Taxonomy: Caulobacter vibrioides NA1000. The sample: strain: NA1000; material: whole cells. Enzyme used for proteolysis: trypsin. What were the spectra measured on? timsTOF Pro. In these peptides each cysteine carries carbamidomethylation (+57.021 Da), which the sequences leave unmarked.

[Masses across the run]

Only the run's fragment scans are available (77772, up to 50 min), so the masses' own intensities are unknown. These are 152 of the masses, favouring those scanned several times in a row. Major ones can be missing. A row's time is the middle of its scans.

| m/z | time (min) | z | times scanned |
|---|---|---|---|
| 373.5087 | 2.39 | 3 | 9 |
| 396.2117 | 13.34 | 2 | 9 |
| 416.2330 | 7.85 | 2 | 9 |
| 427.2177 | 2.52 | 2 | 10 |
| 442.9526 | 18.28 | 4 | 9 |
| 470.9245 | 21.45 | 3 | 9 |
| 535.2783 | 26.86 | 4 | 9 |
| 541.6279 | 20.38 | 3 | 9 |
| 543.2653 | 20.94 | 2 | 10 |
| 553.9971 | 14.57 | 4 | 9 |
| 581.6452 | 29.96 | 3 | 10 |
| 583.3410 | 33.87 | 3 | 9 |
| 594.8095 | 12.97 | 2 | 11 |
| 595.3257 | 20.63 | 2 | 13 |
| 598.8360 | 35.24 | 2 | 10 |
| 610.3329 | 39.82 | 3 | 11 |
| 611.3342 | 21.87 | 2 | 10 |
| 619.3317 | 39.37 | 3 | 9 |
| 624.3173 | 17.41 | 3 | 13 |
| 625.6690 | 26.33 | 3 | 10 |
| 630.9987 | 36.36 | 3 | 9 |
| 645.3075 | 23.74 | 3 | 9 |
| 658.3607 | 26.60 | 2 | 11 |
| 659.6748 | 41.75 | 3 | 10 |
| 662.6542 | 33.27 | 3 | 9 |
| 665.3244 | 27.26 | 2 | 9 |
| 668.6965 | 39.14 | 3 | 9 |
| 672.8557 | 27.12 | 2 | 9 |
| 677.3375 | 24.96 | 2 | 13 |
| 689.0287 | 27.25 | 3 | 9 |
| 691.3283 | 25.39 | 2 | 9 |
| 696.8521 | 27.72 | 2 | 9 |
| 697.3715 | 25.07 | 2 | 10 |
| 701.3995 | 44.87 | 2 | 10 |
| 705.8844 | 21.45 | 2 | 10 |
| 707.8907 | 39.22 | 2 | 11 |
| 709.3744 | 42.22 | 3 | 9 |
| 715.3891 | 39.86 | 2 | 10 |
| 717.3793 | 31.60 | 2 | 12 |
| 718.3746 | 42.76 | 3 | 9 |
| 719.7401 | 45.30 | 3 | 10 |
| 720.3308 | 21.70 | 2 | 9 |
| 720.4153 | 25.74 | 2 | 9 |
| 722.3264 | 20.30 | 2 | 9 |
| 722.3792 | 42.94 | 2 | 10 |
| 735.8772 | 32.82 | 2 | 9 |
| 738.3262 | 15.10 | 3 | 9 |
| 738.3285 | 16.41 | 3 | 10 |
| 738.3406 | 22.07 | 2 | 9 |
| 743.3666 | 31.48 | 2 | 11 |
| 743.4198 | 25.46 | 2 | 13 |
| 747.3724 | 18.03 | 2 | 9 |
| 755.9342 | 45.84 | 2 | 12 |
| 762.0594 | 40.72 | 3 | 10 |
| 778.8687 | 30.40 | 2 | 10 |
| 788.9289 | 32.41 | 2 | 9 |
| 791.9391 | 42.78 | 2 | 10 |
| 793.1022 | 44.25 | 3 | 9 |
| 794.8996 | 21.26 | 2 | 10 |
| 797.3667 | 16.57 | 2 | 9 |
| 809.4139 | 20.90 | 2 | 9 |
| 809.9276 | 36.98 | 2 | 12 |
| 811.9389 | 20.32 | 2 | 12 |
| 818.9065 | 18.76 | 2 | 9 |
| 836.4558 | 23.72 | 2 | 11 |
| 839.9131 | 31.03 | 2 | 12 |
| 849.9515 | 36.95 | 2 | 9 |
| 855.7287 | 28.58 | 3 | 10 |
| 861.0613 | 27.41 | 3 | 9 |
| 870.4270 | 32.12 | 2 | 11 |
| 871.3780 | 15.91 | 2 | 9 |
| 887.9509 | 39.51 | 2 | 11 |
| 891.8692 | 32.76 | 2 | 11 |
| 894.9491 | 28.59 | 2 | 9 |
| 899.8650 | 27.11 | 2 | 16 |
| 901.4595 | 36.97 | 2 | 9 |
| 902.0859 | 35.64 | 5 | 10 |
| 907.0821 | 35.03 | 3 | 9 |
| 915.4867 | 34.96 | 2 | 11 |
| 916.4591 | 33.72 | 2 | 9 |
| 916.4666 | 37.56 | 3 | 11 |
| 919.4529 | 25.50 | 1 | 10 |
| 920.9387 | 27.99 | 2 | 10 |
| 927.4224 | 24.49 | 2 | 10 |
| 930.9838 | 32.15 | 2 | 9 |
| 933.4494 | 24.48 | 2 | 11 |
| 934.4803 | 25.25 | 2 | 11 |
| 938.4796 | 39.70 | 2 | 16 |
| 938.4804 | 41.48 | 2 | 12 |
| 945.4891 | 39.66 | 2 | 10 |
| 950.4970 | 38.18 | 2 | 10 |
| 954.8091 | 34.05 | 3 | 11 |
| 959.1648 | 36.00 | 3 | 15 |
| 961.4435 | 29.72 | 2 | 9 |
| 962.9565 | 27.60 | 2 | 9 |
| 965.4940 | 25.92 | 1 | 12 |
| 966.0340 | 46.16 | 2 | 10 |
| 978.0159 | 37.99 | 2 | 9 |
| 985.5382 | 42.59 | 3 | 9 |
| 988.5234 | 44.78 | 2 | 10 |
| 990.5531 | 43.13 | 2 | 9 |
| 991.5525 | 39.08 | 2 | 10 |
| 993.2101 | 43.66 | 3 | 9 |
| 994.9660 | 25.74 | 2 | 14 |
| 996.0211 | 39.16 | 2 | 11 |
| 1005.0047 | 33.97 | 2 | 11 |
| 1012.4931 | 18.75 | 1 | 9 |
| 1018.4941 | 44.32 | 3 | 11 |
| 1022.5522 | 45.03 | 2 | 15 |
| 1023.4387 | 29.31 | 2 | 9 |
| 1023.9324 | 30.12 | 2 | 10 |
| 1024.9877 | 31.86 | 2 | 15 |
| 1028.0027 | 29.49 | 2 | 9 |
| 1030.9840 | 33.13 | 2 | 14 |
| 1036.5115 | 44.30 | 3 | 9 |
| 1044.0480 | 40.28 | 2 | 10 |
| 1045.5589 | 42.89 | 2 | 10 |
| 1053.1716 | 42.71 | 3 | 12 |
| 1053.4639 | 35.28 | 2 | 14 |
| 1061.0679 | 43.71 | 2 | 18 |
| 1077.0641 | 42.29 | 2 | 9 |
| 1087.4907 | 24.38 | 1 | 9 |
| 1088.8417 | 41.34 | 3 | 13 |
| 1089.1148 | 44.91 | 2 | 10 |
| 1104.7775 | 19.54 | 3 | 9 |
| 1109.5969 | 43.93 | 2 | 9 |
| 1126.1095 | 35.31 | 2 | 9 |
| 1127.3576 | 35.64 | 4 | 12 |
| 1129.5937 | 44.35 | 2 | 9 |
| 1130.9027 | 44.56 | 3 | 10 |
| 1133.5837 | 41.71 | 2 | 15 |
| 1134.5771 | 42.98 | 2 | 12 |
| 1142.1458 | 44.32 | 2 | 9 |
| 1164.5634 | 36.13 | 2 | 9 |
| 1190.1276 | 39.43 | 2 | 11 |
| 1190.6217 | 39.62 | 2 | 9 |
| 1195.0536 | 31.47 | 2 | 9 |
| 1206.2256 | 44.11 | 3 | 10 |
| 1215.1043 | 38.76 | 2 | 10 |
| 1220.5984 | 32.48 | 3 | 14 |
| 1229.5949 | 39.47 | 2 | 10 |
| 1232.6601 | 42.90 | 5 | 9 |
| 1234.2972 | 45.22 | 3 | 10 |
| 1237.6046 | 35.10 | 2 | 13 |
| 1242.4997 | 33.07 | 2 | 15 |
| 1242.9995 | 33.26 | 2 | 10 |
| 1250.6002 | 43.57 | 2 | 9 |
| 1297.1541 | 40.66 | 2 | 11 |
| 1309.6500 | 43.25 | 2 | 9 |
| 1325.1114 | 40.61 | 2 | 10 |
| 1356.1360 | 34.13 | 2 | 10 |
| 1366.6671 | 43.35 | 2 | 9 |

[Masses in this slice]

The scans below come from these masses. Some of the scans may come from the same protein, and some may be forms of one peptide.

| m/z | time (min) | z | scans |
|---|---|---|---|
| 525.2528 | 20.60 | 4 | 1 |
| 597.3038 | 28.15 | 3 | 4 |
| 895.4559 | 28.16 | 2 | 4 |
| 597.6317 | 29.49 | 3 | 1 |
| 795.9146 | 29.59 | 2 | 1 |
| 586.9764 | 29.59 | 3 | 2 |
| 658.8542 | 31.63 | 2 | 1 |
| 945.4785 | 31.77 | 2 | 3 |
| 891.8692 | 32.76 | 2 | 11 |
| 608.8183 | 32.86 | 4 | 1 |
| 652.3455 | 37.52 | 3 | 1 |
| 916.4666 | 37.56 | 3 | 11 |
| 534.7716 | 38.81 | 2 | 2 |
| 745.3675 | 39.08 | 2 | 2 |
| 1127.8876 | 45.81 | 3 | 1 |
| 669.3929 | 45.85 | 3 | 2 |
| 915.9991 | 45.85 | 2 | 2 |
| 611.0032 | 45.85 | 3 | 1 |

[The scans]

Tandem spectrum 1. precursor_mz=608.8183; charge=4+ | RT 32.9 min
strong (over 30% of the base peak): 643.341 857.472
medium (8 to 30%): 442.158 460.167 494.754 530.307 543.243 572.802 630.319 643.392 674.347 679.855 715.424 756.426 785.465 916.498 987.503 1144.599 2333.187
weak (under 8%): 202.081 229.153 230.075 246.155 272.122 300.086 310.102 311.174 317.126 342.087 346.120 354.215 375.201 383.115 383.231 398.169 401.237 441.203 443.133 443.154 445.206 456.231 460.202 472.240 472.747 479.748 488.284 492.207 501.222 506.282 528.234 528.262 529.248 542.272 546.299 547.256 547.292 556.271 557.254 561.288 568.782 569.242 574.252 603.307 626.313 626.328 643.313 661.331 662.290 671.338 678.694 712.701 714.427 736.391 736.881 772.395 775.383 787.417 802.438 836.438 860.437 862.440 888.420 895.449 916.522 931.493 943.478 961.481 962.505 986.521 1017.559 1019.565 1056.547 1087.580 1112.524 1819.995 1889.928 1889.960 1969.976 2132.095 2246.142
What it could be:
1. VSITKDDTTIVDGVGEKADIEAR: 99%
Peak annotations: 1144.599 (y11), 630.319 (y12^2), 674.347 (y6), 572.802 (y11^2), 679.855 (y13^2), 2333.187 (y22), 494.754 (y9^2), 2246.142 (y21), 802.438 (y7), 943.478 (b9-H2O), 961.481 (b9), 488.284 (y4), 603.307 (y5), 671.338 (y13-NH3^2), 1087.580 (y10), 931.493 (y8), 246.155 (y2), 736.391 (y14^2), 1056.547 (b10-H2O), 383.231 (b4-H2O), 375.201 (y3), 460.202 (internal TKDD), 472.240 (b9-H2O^2), 401.237 (b4), 272.122 (internal VDG), 860.437 (b8)
Probably co-isolated: LANMAAINVAAR, 2+, precursor 607.84. Ions: 530.307 (y5), 643.392 (y6), 714.427 (y7), 785.465 (y8), 916.498 (y9)

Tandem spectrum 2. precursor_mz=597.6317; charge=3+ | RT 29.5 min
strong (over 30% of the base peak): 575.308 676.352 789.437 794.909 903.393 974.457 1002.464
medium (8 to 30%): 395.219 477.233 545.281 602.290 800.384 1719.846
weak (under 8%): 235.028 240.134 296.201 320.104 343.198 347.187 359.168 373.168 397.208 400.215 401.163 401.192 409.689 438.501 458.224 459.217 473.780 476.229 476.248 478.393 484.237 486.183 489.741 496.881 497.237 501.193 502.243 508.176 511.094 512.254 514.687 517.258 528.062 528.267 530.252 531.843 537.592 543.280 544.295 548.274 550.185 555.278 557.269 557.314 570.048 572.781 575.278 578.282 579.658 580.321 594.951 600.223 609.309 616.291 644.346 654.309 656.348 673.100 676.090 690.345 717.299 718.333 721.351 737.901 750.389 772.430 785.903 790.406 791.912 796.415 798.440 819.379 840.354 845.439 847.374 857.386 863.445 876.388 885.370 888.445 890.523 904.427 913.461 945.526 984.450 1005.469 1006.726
What it could be:
1. AMDKVGN[Deamidated]EGVITVEEAK: 98%
Peak annotations: 676.352 (y6), 789.437 (y7), 575.308 (y5), 1002.464 (b10), 974.457 (a10), 903.393 (b9), 794.909 (y15^2), 395.219 (y7^2), 1719.846 (y16), 545.281 (b5), 602.290 (b6), 945.526 (y9), 476.229 (y4), 984.450 (b10-H2O), 347.187 (y3), 458.224 (y4-H2O), 459.217 (y4-NH3), 343.198 (internal DKV), 885.370 (b9-H2O), 785.903 (y15-H2O^2), 359.168 (b7^2)

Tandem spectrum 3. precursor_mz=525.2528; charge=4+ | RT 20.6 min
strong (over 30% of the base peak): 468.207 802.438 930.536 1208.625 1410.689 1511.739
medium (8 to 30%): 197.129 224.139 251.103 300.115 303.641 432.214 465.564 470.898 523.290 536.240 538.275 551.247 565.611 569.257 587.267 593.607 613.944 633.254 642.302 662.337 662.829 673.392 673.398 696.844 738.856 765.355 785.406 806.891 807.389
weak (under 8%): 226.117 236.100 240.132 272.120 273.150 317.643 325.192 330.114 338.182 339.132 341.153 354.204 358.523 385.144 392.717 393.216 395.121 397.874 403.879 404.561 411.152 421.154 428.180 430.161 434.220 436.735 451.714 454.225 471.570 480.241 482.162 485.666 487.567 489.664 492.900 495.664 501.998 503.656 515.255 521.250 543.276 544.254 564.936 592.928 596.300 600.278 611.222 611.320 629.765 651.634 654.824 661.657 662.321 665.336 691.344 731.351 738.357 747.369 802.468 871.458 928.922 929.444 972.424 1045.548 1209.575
What it could be:
1. QIEDTTSDYDKEKLQER: 99%
Peak annotations: 1410.689 (y11), 1208.625 (y9), 1511.739 (y12), 930.536 (y7), 468.207 (b4-H2O), 802.438 (y6), 662.337 (y10^2), 673.398 (y5), 807.389 (y13^2 iso1), 569.257 (b5-H2O), 806.891 (y13^2), 696.844 (y11-H2O^2), 470.898 (y11^3), 224.139 (b2-H2O), 785.406 (y6-NH3), 432.214 (y3), 523.290 (y8^2), 587.267 (b5), 538.275 (y13^3), 1045.548 (y8), 393.216 (y6-NH3^2), 596.300 (y9-NH3^2), 928.922 (y15^2), 747.369 (y12-H2O^2), 392.717 (y6-H2O^2)

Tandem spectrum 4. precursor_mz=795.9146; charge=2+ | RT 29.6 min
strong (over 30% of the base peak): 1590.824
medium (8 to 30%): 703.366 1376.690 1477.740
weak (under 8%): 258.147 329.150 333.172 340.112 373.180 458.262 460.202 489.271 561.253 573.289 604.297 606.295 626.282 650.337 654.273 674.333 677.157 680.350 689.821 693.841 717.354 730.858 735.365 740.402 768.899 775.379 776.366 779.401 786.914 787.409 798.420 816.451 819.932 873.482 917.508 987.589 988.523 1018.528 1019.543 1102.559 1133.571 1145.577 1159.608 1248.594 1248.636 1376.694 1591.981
What it could be:
1. ITKDDTTIVDGVGEK: 99%
Peak annotations: 1590.824 (precursor), 1376.690 (y13), 1477.740 (y14), 703.366 (y7), 489.271 (y5), 458.262 (b4), 573.289 (b5), 816.451 (y8), 1133.571 (y11), 460.202 (internal TKDD), 333.172 (y3), 1248.594 (y12), 674.333 (b6), 604.297 (y6), 798.420 (y8-H2O), 787.409 (precursor-NH3^2), 258.147 (y2-H2O), 1102.559 (b10), 786.914 (precursor-H2O^2), 917.508 (y9), 775.379 (b7), 730.858 (y14-NH3^2), 1018.528 (y10)

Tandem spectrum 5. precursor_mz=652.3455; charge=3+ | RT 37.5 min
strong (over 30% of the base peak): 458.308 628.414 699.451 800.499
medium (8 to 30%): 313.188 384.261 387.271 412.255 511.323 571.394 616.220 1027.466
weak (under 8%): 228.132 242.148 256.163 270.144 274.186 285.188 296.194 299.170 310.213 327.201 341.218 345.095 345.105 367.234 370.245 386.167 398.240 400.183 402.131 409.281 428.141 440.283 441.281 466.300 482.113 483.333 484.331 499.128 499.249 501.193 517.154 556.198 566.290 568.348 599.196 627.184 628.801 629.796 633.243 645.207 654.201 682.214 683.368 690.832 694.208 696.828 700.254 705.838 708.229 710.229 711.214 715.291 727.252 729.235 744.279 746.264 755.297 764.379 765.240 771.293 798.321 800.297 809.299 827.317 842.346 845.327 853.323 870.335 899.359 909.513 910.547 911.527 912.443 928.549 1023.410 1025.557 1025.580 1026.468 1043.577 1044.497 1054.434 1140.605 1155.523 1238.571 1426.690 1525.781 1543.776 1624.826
What it could be:
1. ALAGVVGDNDDQTAGIAIVR: 99%
Peak annotations: 628.414 (y6), 699.451 (y7), 458.308 (y4), 800.499 (y8), 412.255 (b5), 384.261 (a5), 571.394 (y5), 387.271 (y3), 511.323 (b6), 1027.466 (b11), 313.188 (b4), 1426.690 (y14-H2O), 242.148 (internal LAG), 928.549 (y9), 327.201 (internal AGVV), 1155.523 (b12), 1543.776 (y15), 256.163 (b3), 274.186 (y2), 1238.571 (b13-H2O), 1043.577 (y10), 1525.781 (y15-H2O), 911.527 (y9-NH3), 568.348 (b7), 370.245 (y3-NH3), 441.281 (y4-NH3), 912.443 (b10), 683.368 (b8), 345.105 (internal DND), 910.547 (y9-H2O), 341.218 (internal LAGV), 1025.580 (y10-H2O), 1140.605 (y11-H2O), 386.167 (internal VGDN), 1624.826 (y16-H2O), 228.132 (internal AGV)

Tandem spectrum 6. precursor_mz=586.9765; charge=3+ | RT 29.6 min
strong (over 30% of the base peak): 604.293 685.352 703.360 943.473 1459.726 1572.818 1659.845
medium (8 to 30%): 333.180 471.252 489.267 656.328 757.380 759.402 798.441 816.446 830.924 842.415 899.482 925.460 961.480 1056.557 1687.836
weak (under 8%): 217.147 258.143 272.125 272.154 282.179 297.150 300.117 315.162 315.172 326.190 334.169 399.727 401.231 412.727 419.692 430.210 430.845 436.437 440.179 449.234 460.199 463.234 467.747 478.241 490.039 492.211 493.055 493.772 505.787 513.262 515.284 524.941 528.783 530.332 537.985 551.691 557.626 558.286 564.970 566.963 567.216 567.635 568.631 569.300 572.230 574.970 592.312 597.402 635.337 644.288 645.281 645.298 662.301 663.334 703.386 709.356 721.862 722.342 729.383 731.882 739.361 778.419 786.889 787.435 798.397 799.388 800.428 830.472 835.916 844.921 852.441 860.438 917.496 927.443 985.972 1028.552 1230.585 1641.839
Compared with scan 4, this peptide measures about 168.09 Da heavier. Recurring here: scan 4's y3, y5, y6, y7 and y8. Moved by the same mass: scan 4's b7 to 943.473 (b9 here).
What it could be:
1. VSITKDDTT[Dehydrated]IVDGVGEK: 75%
2. VSITKDDT[Dehydrated]TIVDGVGEK: 10%
Too few site-determining ions to place the modification firmly.
Peak annotations, taking the likeliest candidate: 703.360 (y7), 604.293 (y6), 1659.845 (y16), 943.473 (b9), 685.352 (y7-H2O), 1572.818 (y15), 1459.726 (y14), 816.446 (y8), 489.267 (y5), 1056.557 (b10), 899.482 (y9), 471.252 (y5-H2O), 333.180 (y3), 925.460 (b9-H2O), 798.441 (y8-H2O), 463.234 (b9-H2O^2), 1230.585 (y12), 860.438 (b8), 315.162 (y3-H2O), 1641.839 (y16-H2O), 721.862 (y14-NH3^2), 282.179 (b3-H2O), 798.397 (b16-NH3^2), 528.783 (b10^2), 558.286 (y11^2), 300.117 (internal DTT[Dehydrated]), 272.125 (internal VDG), 524.941 (y15^3), 258.143 (y2-H2O)

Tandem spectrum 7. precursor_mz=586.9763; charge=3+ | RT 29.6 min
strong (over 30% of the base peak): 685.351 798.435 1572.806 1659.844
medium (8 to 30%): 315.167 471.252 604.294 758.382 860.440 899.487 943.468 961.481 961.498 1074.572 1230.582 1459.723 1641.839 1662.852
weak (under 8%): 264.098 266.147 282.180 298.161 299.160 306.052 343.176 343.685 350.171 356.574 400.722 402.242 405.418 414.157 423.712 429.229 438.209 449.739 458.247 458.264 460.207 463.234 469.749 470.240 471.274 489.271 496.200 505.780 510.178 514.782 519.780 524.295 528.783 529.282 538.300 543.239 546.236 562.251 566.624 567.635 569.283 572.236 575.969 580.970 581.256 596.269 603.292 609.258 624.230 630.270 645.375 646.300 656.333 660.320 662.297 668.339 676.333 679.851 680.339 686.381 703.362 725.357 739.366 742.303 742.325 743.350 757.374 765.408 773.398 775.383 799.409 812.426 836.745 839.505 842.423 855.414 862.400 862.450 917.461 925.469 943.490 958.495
What it could be: unassigned

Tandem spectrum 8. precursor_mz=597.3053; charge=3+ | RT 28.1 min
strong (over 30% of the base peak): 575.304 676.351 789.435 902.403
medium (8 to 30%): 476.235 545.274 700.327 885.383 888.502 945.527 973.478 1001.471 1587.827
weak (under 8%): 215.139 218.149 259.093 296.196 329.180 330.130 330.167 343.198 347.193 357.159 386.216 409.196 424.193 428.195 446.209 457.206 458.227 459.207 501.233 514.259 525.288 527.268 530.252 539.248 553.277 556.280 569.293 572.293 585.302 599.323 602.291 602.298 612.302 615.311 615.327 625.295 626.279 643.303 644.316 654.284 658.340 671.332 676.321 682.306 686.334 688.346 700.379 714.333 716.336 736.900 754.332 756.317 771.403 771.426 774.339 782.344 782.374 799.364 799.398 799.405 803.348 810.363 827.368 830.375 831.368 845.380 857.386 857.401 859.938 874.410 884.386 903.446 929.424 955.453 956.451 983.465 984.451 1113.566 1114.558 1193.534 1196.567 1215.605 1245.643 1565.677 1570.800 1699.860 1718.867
Compared with scan 2, this peptide measures about 0.98 Da lighter. Shared peaks include scan 2's b5, b6, y3, y4, y5, y6, y7 and y9. Shifted by that mass: scan 2's b9 to 902.403, b10 to 1001.471, y16 to 1718.867.
What it could be:
1. AMDKVGNEGVITVEEAK: 99%
Peak annotations: 676.351 (y6), 789.435 (y7), 902.403 (b9), 575.304 (y5), 1001.471 (b10), 476.235 (y4), 1587.827 (y15), 973.478 (a10), 888.502 (y8), 945.527 (y9), 885.383 (b9-NH3), 545.274 (b5), 716.336 (b7), 845.380 (b8), 1718.867 (y16), 984.451 (b10-NH3), 458.227 (y4-H2O), 347.193 (y3), 527.268 (b5-H2O), 501.233 (b10^2), 459.207 (y4-NH3), 827.368 (b8-H2O), 658.340 (y6-H2O), 884.386 (b9-H2O), 1114.558 (b11), 1570.800 (y15-NH3), 602.298 (b6), 330.167 (y3-NH3), 1215.605 (b12), 428.195 (b4-H2O), 874.410 (a9), 218.149 (y2), 859.938 (y16^2), 329.180 (y3-H2O), 386.216 (y7-H2O^2), 771.426 (y7-H2O), 259.093 (internal EE), 736.900 (y14^2), 1245.643 (y12), 330.130 (internal EEA), 983.465 (b10-H2O), 446.209 (b4), 688.346 (a7), 215.139 (internal IT), 343.198 (internal DKV)

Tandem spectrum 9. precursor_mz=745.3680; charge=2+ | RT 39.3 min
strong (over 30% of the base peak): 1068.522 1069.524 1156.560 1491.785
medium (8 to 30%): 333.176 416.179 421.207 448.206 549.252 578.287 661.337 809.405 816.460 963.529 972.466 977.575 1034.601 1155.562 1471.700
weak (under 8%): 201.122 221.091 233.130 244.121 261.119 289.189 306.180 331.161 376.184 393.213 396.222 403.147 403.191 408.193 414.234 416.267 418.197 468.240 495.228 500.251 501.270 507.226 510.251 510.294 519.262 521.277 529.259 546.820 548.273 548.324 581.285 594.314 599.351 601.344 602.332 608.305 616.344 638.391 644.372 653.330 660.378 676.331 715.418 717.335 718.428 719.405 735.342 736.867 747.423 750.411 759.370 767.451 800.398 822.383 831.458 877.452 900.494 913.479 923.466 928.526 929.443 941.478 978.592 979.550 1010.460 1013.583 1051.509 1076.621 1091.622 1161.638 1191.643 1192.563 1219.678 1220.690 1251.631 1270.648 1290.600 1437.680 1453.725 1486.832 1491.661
What it could be:
1. GYLSPYFITN[Deamidated]ADK: 99%
Peak annotations: 1069.524 (y9), 1156.560 (y10), 333.176 (y3), 421.207 (b4), 809.405 (y7), 549.252 (y5), 972.466 (y8), 448.206 (y4), 408.193 (internal PYF), 521.277 (internal PYFI), 221.091 (b2), 1251.631 (y11-H2O), 393.213 (a4), 403.191 (b4-H2O), 941.478 (b8), 923.466 (b8-H2O), 500.251 (b5-H2O), 1051.509 (y9-H2O), 913.479 (a8), 403.147 (internal TN[Deamidated]AD), 306.180 (a3)

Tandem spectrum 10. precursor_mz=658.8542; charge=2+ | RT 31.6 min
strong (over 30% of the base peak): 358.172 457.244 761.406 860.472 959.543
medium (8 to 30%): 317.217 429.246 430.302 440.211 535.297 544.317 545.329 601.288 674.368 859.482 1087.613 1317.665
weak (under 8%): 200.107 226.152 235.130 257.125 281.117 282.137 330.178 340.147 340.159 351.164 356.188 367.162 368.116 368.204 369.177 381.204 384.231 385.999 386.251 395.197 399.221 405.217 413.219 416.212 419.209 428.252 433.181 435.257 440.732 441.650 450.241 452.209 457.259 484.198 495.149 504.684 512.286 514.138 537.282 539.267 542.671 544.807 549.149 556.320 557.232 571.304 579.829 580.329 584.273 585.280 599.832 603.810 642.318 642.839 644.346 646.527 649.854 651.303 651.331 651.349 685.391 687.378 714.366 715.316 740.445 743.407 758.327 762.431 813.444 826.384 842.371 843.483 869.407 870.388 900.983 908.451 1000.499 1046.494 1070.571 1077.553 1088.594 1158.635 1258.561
What it could be:
1. TGAQVVSEDIGIK: 50%
2. TGAQVVSEDLGIK: 50%
Mass alone cannot separate the I and L versions.
Peak annotations, taking the likeliest candidate: 860.472 (y8), 761.406 (y7), 959.543 (y9), 457.244 (b5), 358.172 (b4), 430.302 (y4), 674.368 (y6), 1087.613 (y10), 535.297 (y10-H2O^2), 440.211 (b5-NH3), 317.217 (y3), 545.329 (y5), 429.246 (a5), 257.125 (internal GAQ), 1070.571 (y10-NH3), 381.204 (y7^2), 649.854 (precursor-H2O^2), 743.407 (y7-H2O), 571.304 (y11-NH3^2), 1000.499 (b10), 1158.635 (y11), 330.178 (a4), 340.159 (b4-H2O), 580.329 (y11^2 iso1), 399.221 (internal DIGI), 579.829 (y11^2), 869.407 (b9-H2O), 870.388 (b9-NH3)

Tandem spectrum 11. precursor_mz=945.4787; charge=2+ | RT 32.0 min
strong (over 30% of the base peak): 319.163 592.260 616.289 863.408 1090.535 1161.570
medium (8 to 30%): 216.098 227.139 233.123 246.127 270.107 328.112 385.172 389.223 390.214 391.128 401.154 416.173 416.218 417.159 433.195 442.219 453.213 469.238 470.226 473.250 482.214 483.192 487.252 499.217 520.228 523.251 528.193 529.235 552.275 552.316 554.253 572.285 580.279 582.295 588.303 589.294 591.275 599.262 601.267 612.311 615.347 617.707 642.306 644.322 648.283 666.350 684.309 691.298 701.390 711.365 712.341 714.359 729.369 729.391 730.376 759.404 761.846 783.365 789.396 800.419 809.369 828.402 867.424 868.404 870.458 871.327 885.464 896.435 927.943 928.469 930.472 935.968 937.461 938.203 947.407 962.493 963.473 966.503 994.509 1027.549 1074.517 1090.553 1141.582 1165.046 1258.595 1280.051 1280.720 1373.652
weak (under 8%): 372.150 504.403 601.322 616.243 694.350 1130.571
What it could be:
1. VTTNAEIAQVGTISAN[Deamidated]GDK: 95%
Peak annotations: 863.408 (y9), 592.260 (y6), 616.289 (b6), 1161.570 (y12), 319.163 (y3), 1090.535 (y11), 1027.549 (b10), 928.469 (b9), 712.341 (b7-NH3), 416.218 (b4), 487.252 (b5), 962.493 (y10), 729.369 (b7), 469.238 (b5-H2O), 416.173 (y4-H2O), 800.419 (b8), 711.365 (b7-H2O), 470.226 (b5-NH3), 599.262 (b6-NH3), 417.159 (y4-NH3), 588.303 (a6), 572.285 (y12-H2O^2)

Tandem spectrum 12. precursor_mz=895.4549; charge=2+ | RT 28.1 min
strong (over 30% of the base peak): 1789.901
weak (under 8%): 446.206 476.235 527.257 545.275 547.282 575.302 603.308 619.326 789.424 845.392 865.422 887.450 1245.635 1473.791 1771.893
Same neutral mass as scan 8, in a different charge state and at about the same time. Shared peaks include scan 8's b4, b5, b8, y4, y5, y7 and y12.
What it could be:
1. AMDKVGNEGVITVEEAK: 90%
Peak annotations: 1789.901 (precursor), 545.275 (b5), 1245.635 (y12), 575.302 (y5), 845.392 (b8), 446.206 (b4), 476.235 (y4), 789.424 (y7), 527.257 (b5-H2O)

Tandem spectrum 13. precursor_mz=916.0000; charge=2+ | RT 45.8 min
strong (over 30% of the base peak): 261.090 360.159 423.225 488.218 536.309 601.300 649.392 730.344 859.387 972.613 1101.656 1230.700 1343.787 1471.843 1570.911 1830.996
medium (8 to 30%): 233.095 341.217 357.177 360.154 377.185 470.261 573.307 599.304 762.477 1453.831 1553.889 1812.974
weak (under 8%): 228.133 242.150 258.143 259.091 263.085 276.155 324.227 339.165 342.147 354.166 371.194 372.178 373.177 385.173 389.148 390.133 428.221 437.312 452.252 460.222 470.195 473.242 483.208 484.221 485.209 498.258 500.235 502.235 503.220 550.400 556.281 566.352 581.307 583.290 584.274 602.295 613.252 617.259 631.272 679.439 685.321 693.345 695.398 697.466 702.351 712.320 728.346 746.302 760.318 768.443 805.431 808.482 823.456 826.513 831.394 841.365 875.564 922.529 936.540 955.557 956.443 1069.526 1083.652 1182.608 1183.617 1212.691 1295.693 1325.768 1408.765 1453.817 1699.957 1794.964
What it could be:
1. MEVQLEEPLILLFEK: 99%
Peak annotations: 972.613 (y8), 1230.700 (y10), 1830.996 (precursor), 1101.656 (y9), 488.218 (b4), 261.090 (b2), 601.300 (b5), 649.392 (y5), 1343.787 (y11), 1471.843 (y12), 360.159 (b3), 730.344 (b6), 423.225 (y3), 536.309 (y4), 1570.911 (y13), 859.387 (b7), 1453.831 (y12-H2O), 470.261 (internal EVQL), 573.307 (a5), 233.095 (a2), 357.177 (internal EVQ), 762.477 (y6), 1553.889 (y13-NH3), 341.217 (internal VQL), 584.274 (b5-NH3), 228.133 (internal VQ), 460.222 (a4), 500.235 (internal QLEE), 276.155 (y2), 371.194 (internal QLE), 339.165 (internal EVQ-H2O), 1212.691 (y10-H2O), 1295.693 (b11), 875.564 (y7), 324.227 (internal PLI), 354.166 (internal LEE-H2O), 1069.526 (b9), 697.466 (internal PLILLF), 583.290 (b5-H2O), 437.312 (internal PLIL), 258.143 (y2-H2O), 1183.617 (b10 iso1), 1083.652 (y9-H2O), 550.400 (internal PLILL), 1182.608 (b10), 372.178 (internal LEE), 259.091 (internal EE), 831.394 (a7), 702.351 (a6), 1699.957 (y14), 342.147 (b3-H2O), 242.150 (internal QL), 956.443 (b8), 1325.768 (y11-H2O)

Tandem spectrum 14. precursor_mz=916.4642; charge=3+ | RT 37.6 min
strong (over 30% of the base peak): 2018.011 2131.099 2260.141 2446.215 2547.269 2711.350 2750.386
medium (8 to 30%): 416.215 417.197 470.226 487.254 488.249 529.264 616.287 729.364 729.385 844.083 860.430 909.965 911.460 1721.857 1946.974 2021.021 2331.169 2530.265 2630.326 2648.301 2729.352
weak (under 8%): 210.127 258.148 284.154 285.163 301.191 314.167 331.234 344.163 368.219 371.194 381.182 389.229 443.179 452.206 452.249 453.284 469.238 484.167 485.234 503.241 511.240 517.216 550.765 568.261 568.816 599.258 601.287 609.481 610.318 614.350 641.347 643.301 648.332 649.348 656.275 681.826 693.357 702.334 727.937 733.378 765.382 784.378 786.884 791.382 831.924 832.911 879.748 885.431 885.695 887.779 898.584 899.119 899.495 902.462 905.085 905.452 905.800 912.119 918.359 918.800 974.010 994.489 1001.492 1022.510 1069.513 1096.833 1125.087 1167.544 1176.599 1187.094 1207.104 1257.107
What it could be:
1. VTTNAEIAQVGTISANGDKEVGEMIAK picked at isotope +1: 75%
2. VTTNAEIAQ[Deamidated]VGTISANGDKEVGEMIAK: 10%
Peak annotations, taking the likeliest candidate: 2018.011 (y20), 2260.141 (y22), 2131.099 (y21), 911.460 (b9-NH3), 1946.974 (y19), 860.430 (y17^2), 2331.169 (y23), 2630.326 (y26-NH3), 470.226 (b5-NH3), 487.254 (b5), 616.287 (b6), 729.385 (b7), 909.965 (y18^2), 416.215 (b4), 1176.599 (y11), 314.167 (internal AEI), 331.234 (y3), 469.238 (b5-H2O), 831.924 (y16^2), 599.258 (b6-NH3), 648.332 (y6), 974.010 (y19^2)

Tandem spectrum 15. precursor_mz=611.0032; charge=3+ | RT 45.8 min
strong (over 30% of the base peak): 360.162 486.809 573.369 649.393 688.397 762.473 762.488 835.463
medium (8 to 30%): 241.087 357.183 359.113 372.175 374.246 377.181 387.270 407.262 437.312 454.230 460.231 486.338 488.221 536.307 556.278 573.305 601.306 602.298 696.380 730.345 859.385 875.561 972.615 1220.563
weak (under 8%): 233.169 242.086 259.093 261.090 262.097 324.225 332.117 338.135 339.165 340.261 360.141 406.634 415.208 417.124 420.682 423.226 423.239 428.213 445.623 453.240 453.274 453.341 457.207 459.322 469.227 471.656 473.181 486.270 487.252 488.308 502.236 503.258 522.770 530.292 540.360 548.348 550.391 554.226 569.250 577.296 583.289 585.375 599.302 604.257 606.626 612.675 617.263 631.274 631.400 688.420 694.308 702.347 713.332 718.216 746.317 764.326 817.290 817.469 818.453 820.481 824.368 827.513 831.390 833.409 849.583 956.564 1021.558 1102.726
The same neutral mass as scan 13, at another charge and at about the same time. Recurring here: scan 13's b6, b7, y3, y4, y5, y6, y7 and y8.
What it could be:
1. MEVQLEEPLILLFEK: 99%
Peak annotations: 649.393 (y5), 486.809 (y8^2), 762.473 (y6), 360.162 (b3), 536.307 (y4), 730.345 (b6), 859.385 (b7), 488.221 (b4), 972.615 (y8), 875.561 (y7), 573.305 (a5), 601.306 (b5), 437.312 (internal PLIL), 372.175 (internal LEE), 374.246 (internal LLF), 261.090 (b2), 831.390 (a7), 453.341 (internal LILL), 340.261 (internal LIL), 423.226 (y3), 469.227 (internal LEEP), 702.347 (a6), 453.274 (internal EPLI), 583.289 (b5-H2O)

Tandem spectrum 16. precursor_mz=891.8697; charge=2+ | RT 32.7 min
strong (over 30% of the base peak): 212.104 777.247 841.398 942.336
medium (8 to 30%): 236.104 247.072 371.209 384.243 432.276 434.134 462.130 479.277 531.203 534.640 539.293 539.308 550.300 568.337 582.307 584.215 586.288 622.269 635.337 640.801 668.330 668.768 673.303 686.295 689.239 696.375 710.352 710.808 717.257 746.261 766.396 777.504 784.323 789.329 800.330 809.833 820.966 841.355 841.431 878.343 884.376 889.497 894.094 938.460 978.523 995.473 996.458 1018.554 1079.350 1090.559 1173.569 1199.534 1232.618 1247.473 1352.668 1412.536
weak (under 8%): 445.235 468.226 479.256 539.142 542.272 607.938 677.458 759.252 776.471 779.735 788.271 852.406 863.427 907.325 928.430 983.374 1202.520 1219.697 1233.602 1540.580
What it could be:
1. KGGGAPAGGGMPGGM[Oxidation]GDMDF: 90%
Peak annotations: 942.336 (y9), 841.398 (b11), 212.104 (internal PGG), 710.352 (b10), 686.295 (b17^2), 1412.536 (y15), 635.337 (b9-H2O), 371.209 (b5), 800.330 (b19-H2O^2), 938.460 (b12), 1199.534 (b15), 539.293 (b7), 878.343 (y9-CH4SO), 995.473 (b13), 788.271 (y7), 1540.580 (y17)

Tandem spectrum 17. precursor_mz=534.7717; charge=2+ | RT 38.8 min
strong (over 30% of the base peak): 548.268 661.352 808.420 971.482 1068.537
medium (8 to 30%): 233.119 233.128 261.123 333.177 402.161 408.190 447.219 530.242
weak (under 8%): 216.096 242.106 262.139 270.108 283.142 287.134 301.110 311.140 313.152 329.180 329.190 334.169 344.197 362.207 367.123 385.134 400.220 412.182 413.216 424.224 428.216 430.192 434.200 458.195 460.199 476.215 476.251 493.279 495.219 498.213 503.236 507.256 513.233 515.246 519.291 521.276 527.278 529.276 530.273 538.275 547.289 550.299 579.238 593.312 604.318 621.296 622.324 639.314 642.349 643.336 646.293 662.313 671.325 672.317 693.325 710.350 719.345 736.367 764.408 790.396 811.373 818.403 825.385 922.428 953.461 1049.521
What it could be:
1. PYFITNADK: 99%
Peak annotations: 808.420 (y7), 548.268 (y5), 661.352 (y6), 971.482 (y8), 1068.537 (precursor), 233.128 (a2), 408.190 (b3), 447.219 (y4), 261.123 (b2), 333.177 (y3), 402.161 (internal TNAD), 262.139 (y2), 283.142 (internal YF-CO), 311.140 (internal YF), 430.192 (y4-NH3), 643.336 (y6-H2O), 521.276 (b4), 622.324 (b5), 736.367 (b6), 287.134 (internal TNA), 424.224 (internal YFI), 719.345 (b6-NH3), 344.197 (internal FIT-H2O), 493.279 (a4), 922.428 (b8), 216.096 (internal TN), 476.251 (internal FITN), 604.318 (b5-H2O), 329.180 (internal ITN), 400.220 (internal ITNA), 362.207 (internal FIT)

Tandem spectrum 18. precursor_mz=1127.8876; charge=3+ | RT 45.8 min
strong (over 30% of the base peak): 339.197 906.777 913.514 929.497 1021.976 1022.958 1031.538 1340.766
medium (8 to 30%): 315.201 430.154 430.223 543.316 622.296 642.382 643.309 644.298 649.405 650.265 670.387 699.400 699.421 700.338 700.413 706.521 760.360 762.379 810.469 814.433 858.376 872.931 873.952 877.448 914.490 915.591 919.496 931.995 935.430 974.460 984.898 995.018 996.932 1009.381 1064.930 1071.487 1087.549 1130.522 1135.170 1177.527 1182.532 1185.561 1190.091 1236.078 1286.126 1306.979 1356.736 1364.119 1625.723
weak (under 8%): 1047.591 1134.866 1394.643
What it could be:
1. ILENDNSAFGFNAQTEQYVDLVVDGVIDPAK: 90%
Peak annotations: 913.514 (y9), 430.223 (y4), 814.433 (y8), 315.201 (y3), 543.316 (y5), 642.382 (y6), 670.387 (y13^2), 1087.549 (y20^2), 699.400 (y7), 995.018 (y18^2)

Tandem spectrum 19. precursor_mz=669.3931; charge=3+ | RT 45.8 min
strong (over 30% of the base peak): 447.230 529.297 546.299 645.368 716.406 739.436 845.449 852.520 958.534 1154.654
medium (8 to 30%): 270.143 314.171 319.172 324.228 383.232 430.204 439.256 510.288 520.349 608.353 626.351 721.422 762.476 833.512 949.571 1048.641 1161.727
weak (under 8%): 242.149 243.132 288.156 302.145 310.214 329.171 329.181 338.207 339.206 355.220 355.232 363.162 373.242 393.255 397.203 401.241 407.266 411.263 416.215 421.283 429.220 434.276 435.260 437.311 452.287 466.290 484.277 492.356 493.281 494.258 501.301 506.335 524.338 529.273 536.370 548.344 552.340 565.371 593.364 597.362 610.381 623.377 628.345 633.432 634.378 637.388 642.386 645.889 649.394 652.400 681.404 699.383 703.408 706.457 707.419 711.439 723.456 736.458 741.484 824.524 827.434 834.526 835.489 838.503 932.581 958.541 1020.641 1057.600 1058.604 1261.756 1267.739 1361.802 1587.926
What it could be:
1. LSSLQPLLPVLEAVVQSGR: 99%
Peak annotations: 546.299 (y5), 716.406 (y7), 645.368 (y6), 845.449 (y8), 1154.654 (y11), 852.520 (b8), 447.230 (y4), 958.534 (y9), 529.297 (b5), 739.436 (b7), 1048.641 (b10), 439.256 (internal PVLE), 319.172 (y3), 324.228 (internal PLL), 520.349 (internal PLLPV), 626.351 (b6), 949.571 (b9), 314.171 (internal LEA), 1161.727 (b11), 721.422 (b7-H2O), 383.232 (b4-H2O), 430.204 (y4-NH3), 270.143 (b3-H2O), 416.215 (internal SSLQ), 633.432 (internal PLLPVL), 711.439 (a7), 310.214 (internal LPV), 373.242 (a4), 1587.926 (y15-H2O), 824.524 (a8), 827.434 (y8-H2O), 401.241 (b4), 1057.600 (y10), 501.301 (a5), 452.287 (internal LQPL), 429.220 (y4-H2O), 634.378 (y12^2), 835.489 (b8-NH3), 243.132 (internal LE), 1020.641 (a10), 529.273 (y5-NH3), 302.145 (y3-NH3), 288.156 (b3), 421.283 (internal PLLP), 628.345 (y6-NH3), 329.181 (internal SLQ), 699.383 (y7-NH3), 242.149 (internal LQ), 1267.739 (y12), 339.206 (internal LQP), 1361.802 (b13)

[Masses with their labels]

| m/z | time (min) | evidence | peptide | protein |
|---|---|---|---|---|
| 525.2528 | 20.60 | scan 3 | QIEDTTSDYDKEKLQER | groEL |
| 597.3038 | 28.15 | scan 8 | AMDKVGNEGVITVEEAK | groEL |
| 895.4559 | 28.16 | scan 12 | AMDKVGNEGVITVEEAK | groEL |
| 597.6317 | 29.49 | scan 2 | AMDKVGN[Deamidated]EGVITVEEAK | groEL |
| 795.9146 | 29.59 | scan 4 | ITKDDTTIVDGVGEK | groEL |
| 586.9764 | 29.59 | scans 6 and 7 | VSITKDDTT[Dehydrated]IVDGVGEK (site uncertain) | groEL |
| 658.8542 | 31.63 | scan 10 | TGAQVVSEDIGIK (I or L uncertain) | groEL |
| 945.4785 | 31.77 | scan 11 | VTTNAEIAQVGTISAN[Deamidated]GDK | groEL |
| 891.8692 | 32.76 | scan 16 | KGGGAPAGGGMPGGM[Oxidation]GDMDF | groEL |
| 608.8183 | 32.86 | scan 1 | VSITKDDTTIVDGVGEKADIEAR | groEL |
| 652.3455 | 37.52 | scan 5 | ALAGVVGDNDDQTAGIAIVR | groEL |
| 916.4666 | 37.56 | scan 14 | VTTNAEIAQVGTISANGDKEVGEMIAK picked at isotope +1 (modification uncertain) | groEL |
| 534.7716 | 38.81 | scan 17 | PYFITNADK | groEL |
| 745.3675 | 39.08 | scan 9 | GYLSPYFITN[Deamidated]ADK | groEL |
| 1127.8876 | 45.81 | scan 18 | ILENDNSAFGFNAQTEQYVDLVVDGVIDPAK | groEL |
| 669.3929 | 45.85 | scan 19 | LSSLQPLLPVLEAVVQSGR | groEL |
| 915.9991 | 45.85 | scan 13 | MEVQLEEPLILLFEK | groEL |
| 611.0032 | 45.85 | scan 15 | MEVQLEEPLILLFEK | groEL |

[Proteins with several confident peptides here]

- Scans 1, 2, 3, 4, 5, 6, 8, 9, 10, 11, 12, 13, 14, 15, 16, 17, 18 and 19: 15 peptides of Chaperonin GroEL (groEL, B8H163). These scans cover residues 138-181, 198-225, 227-245, 296-308, 323-345, 352-368, 425-444, 469-499 and 528-547 of its 547 residues.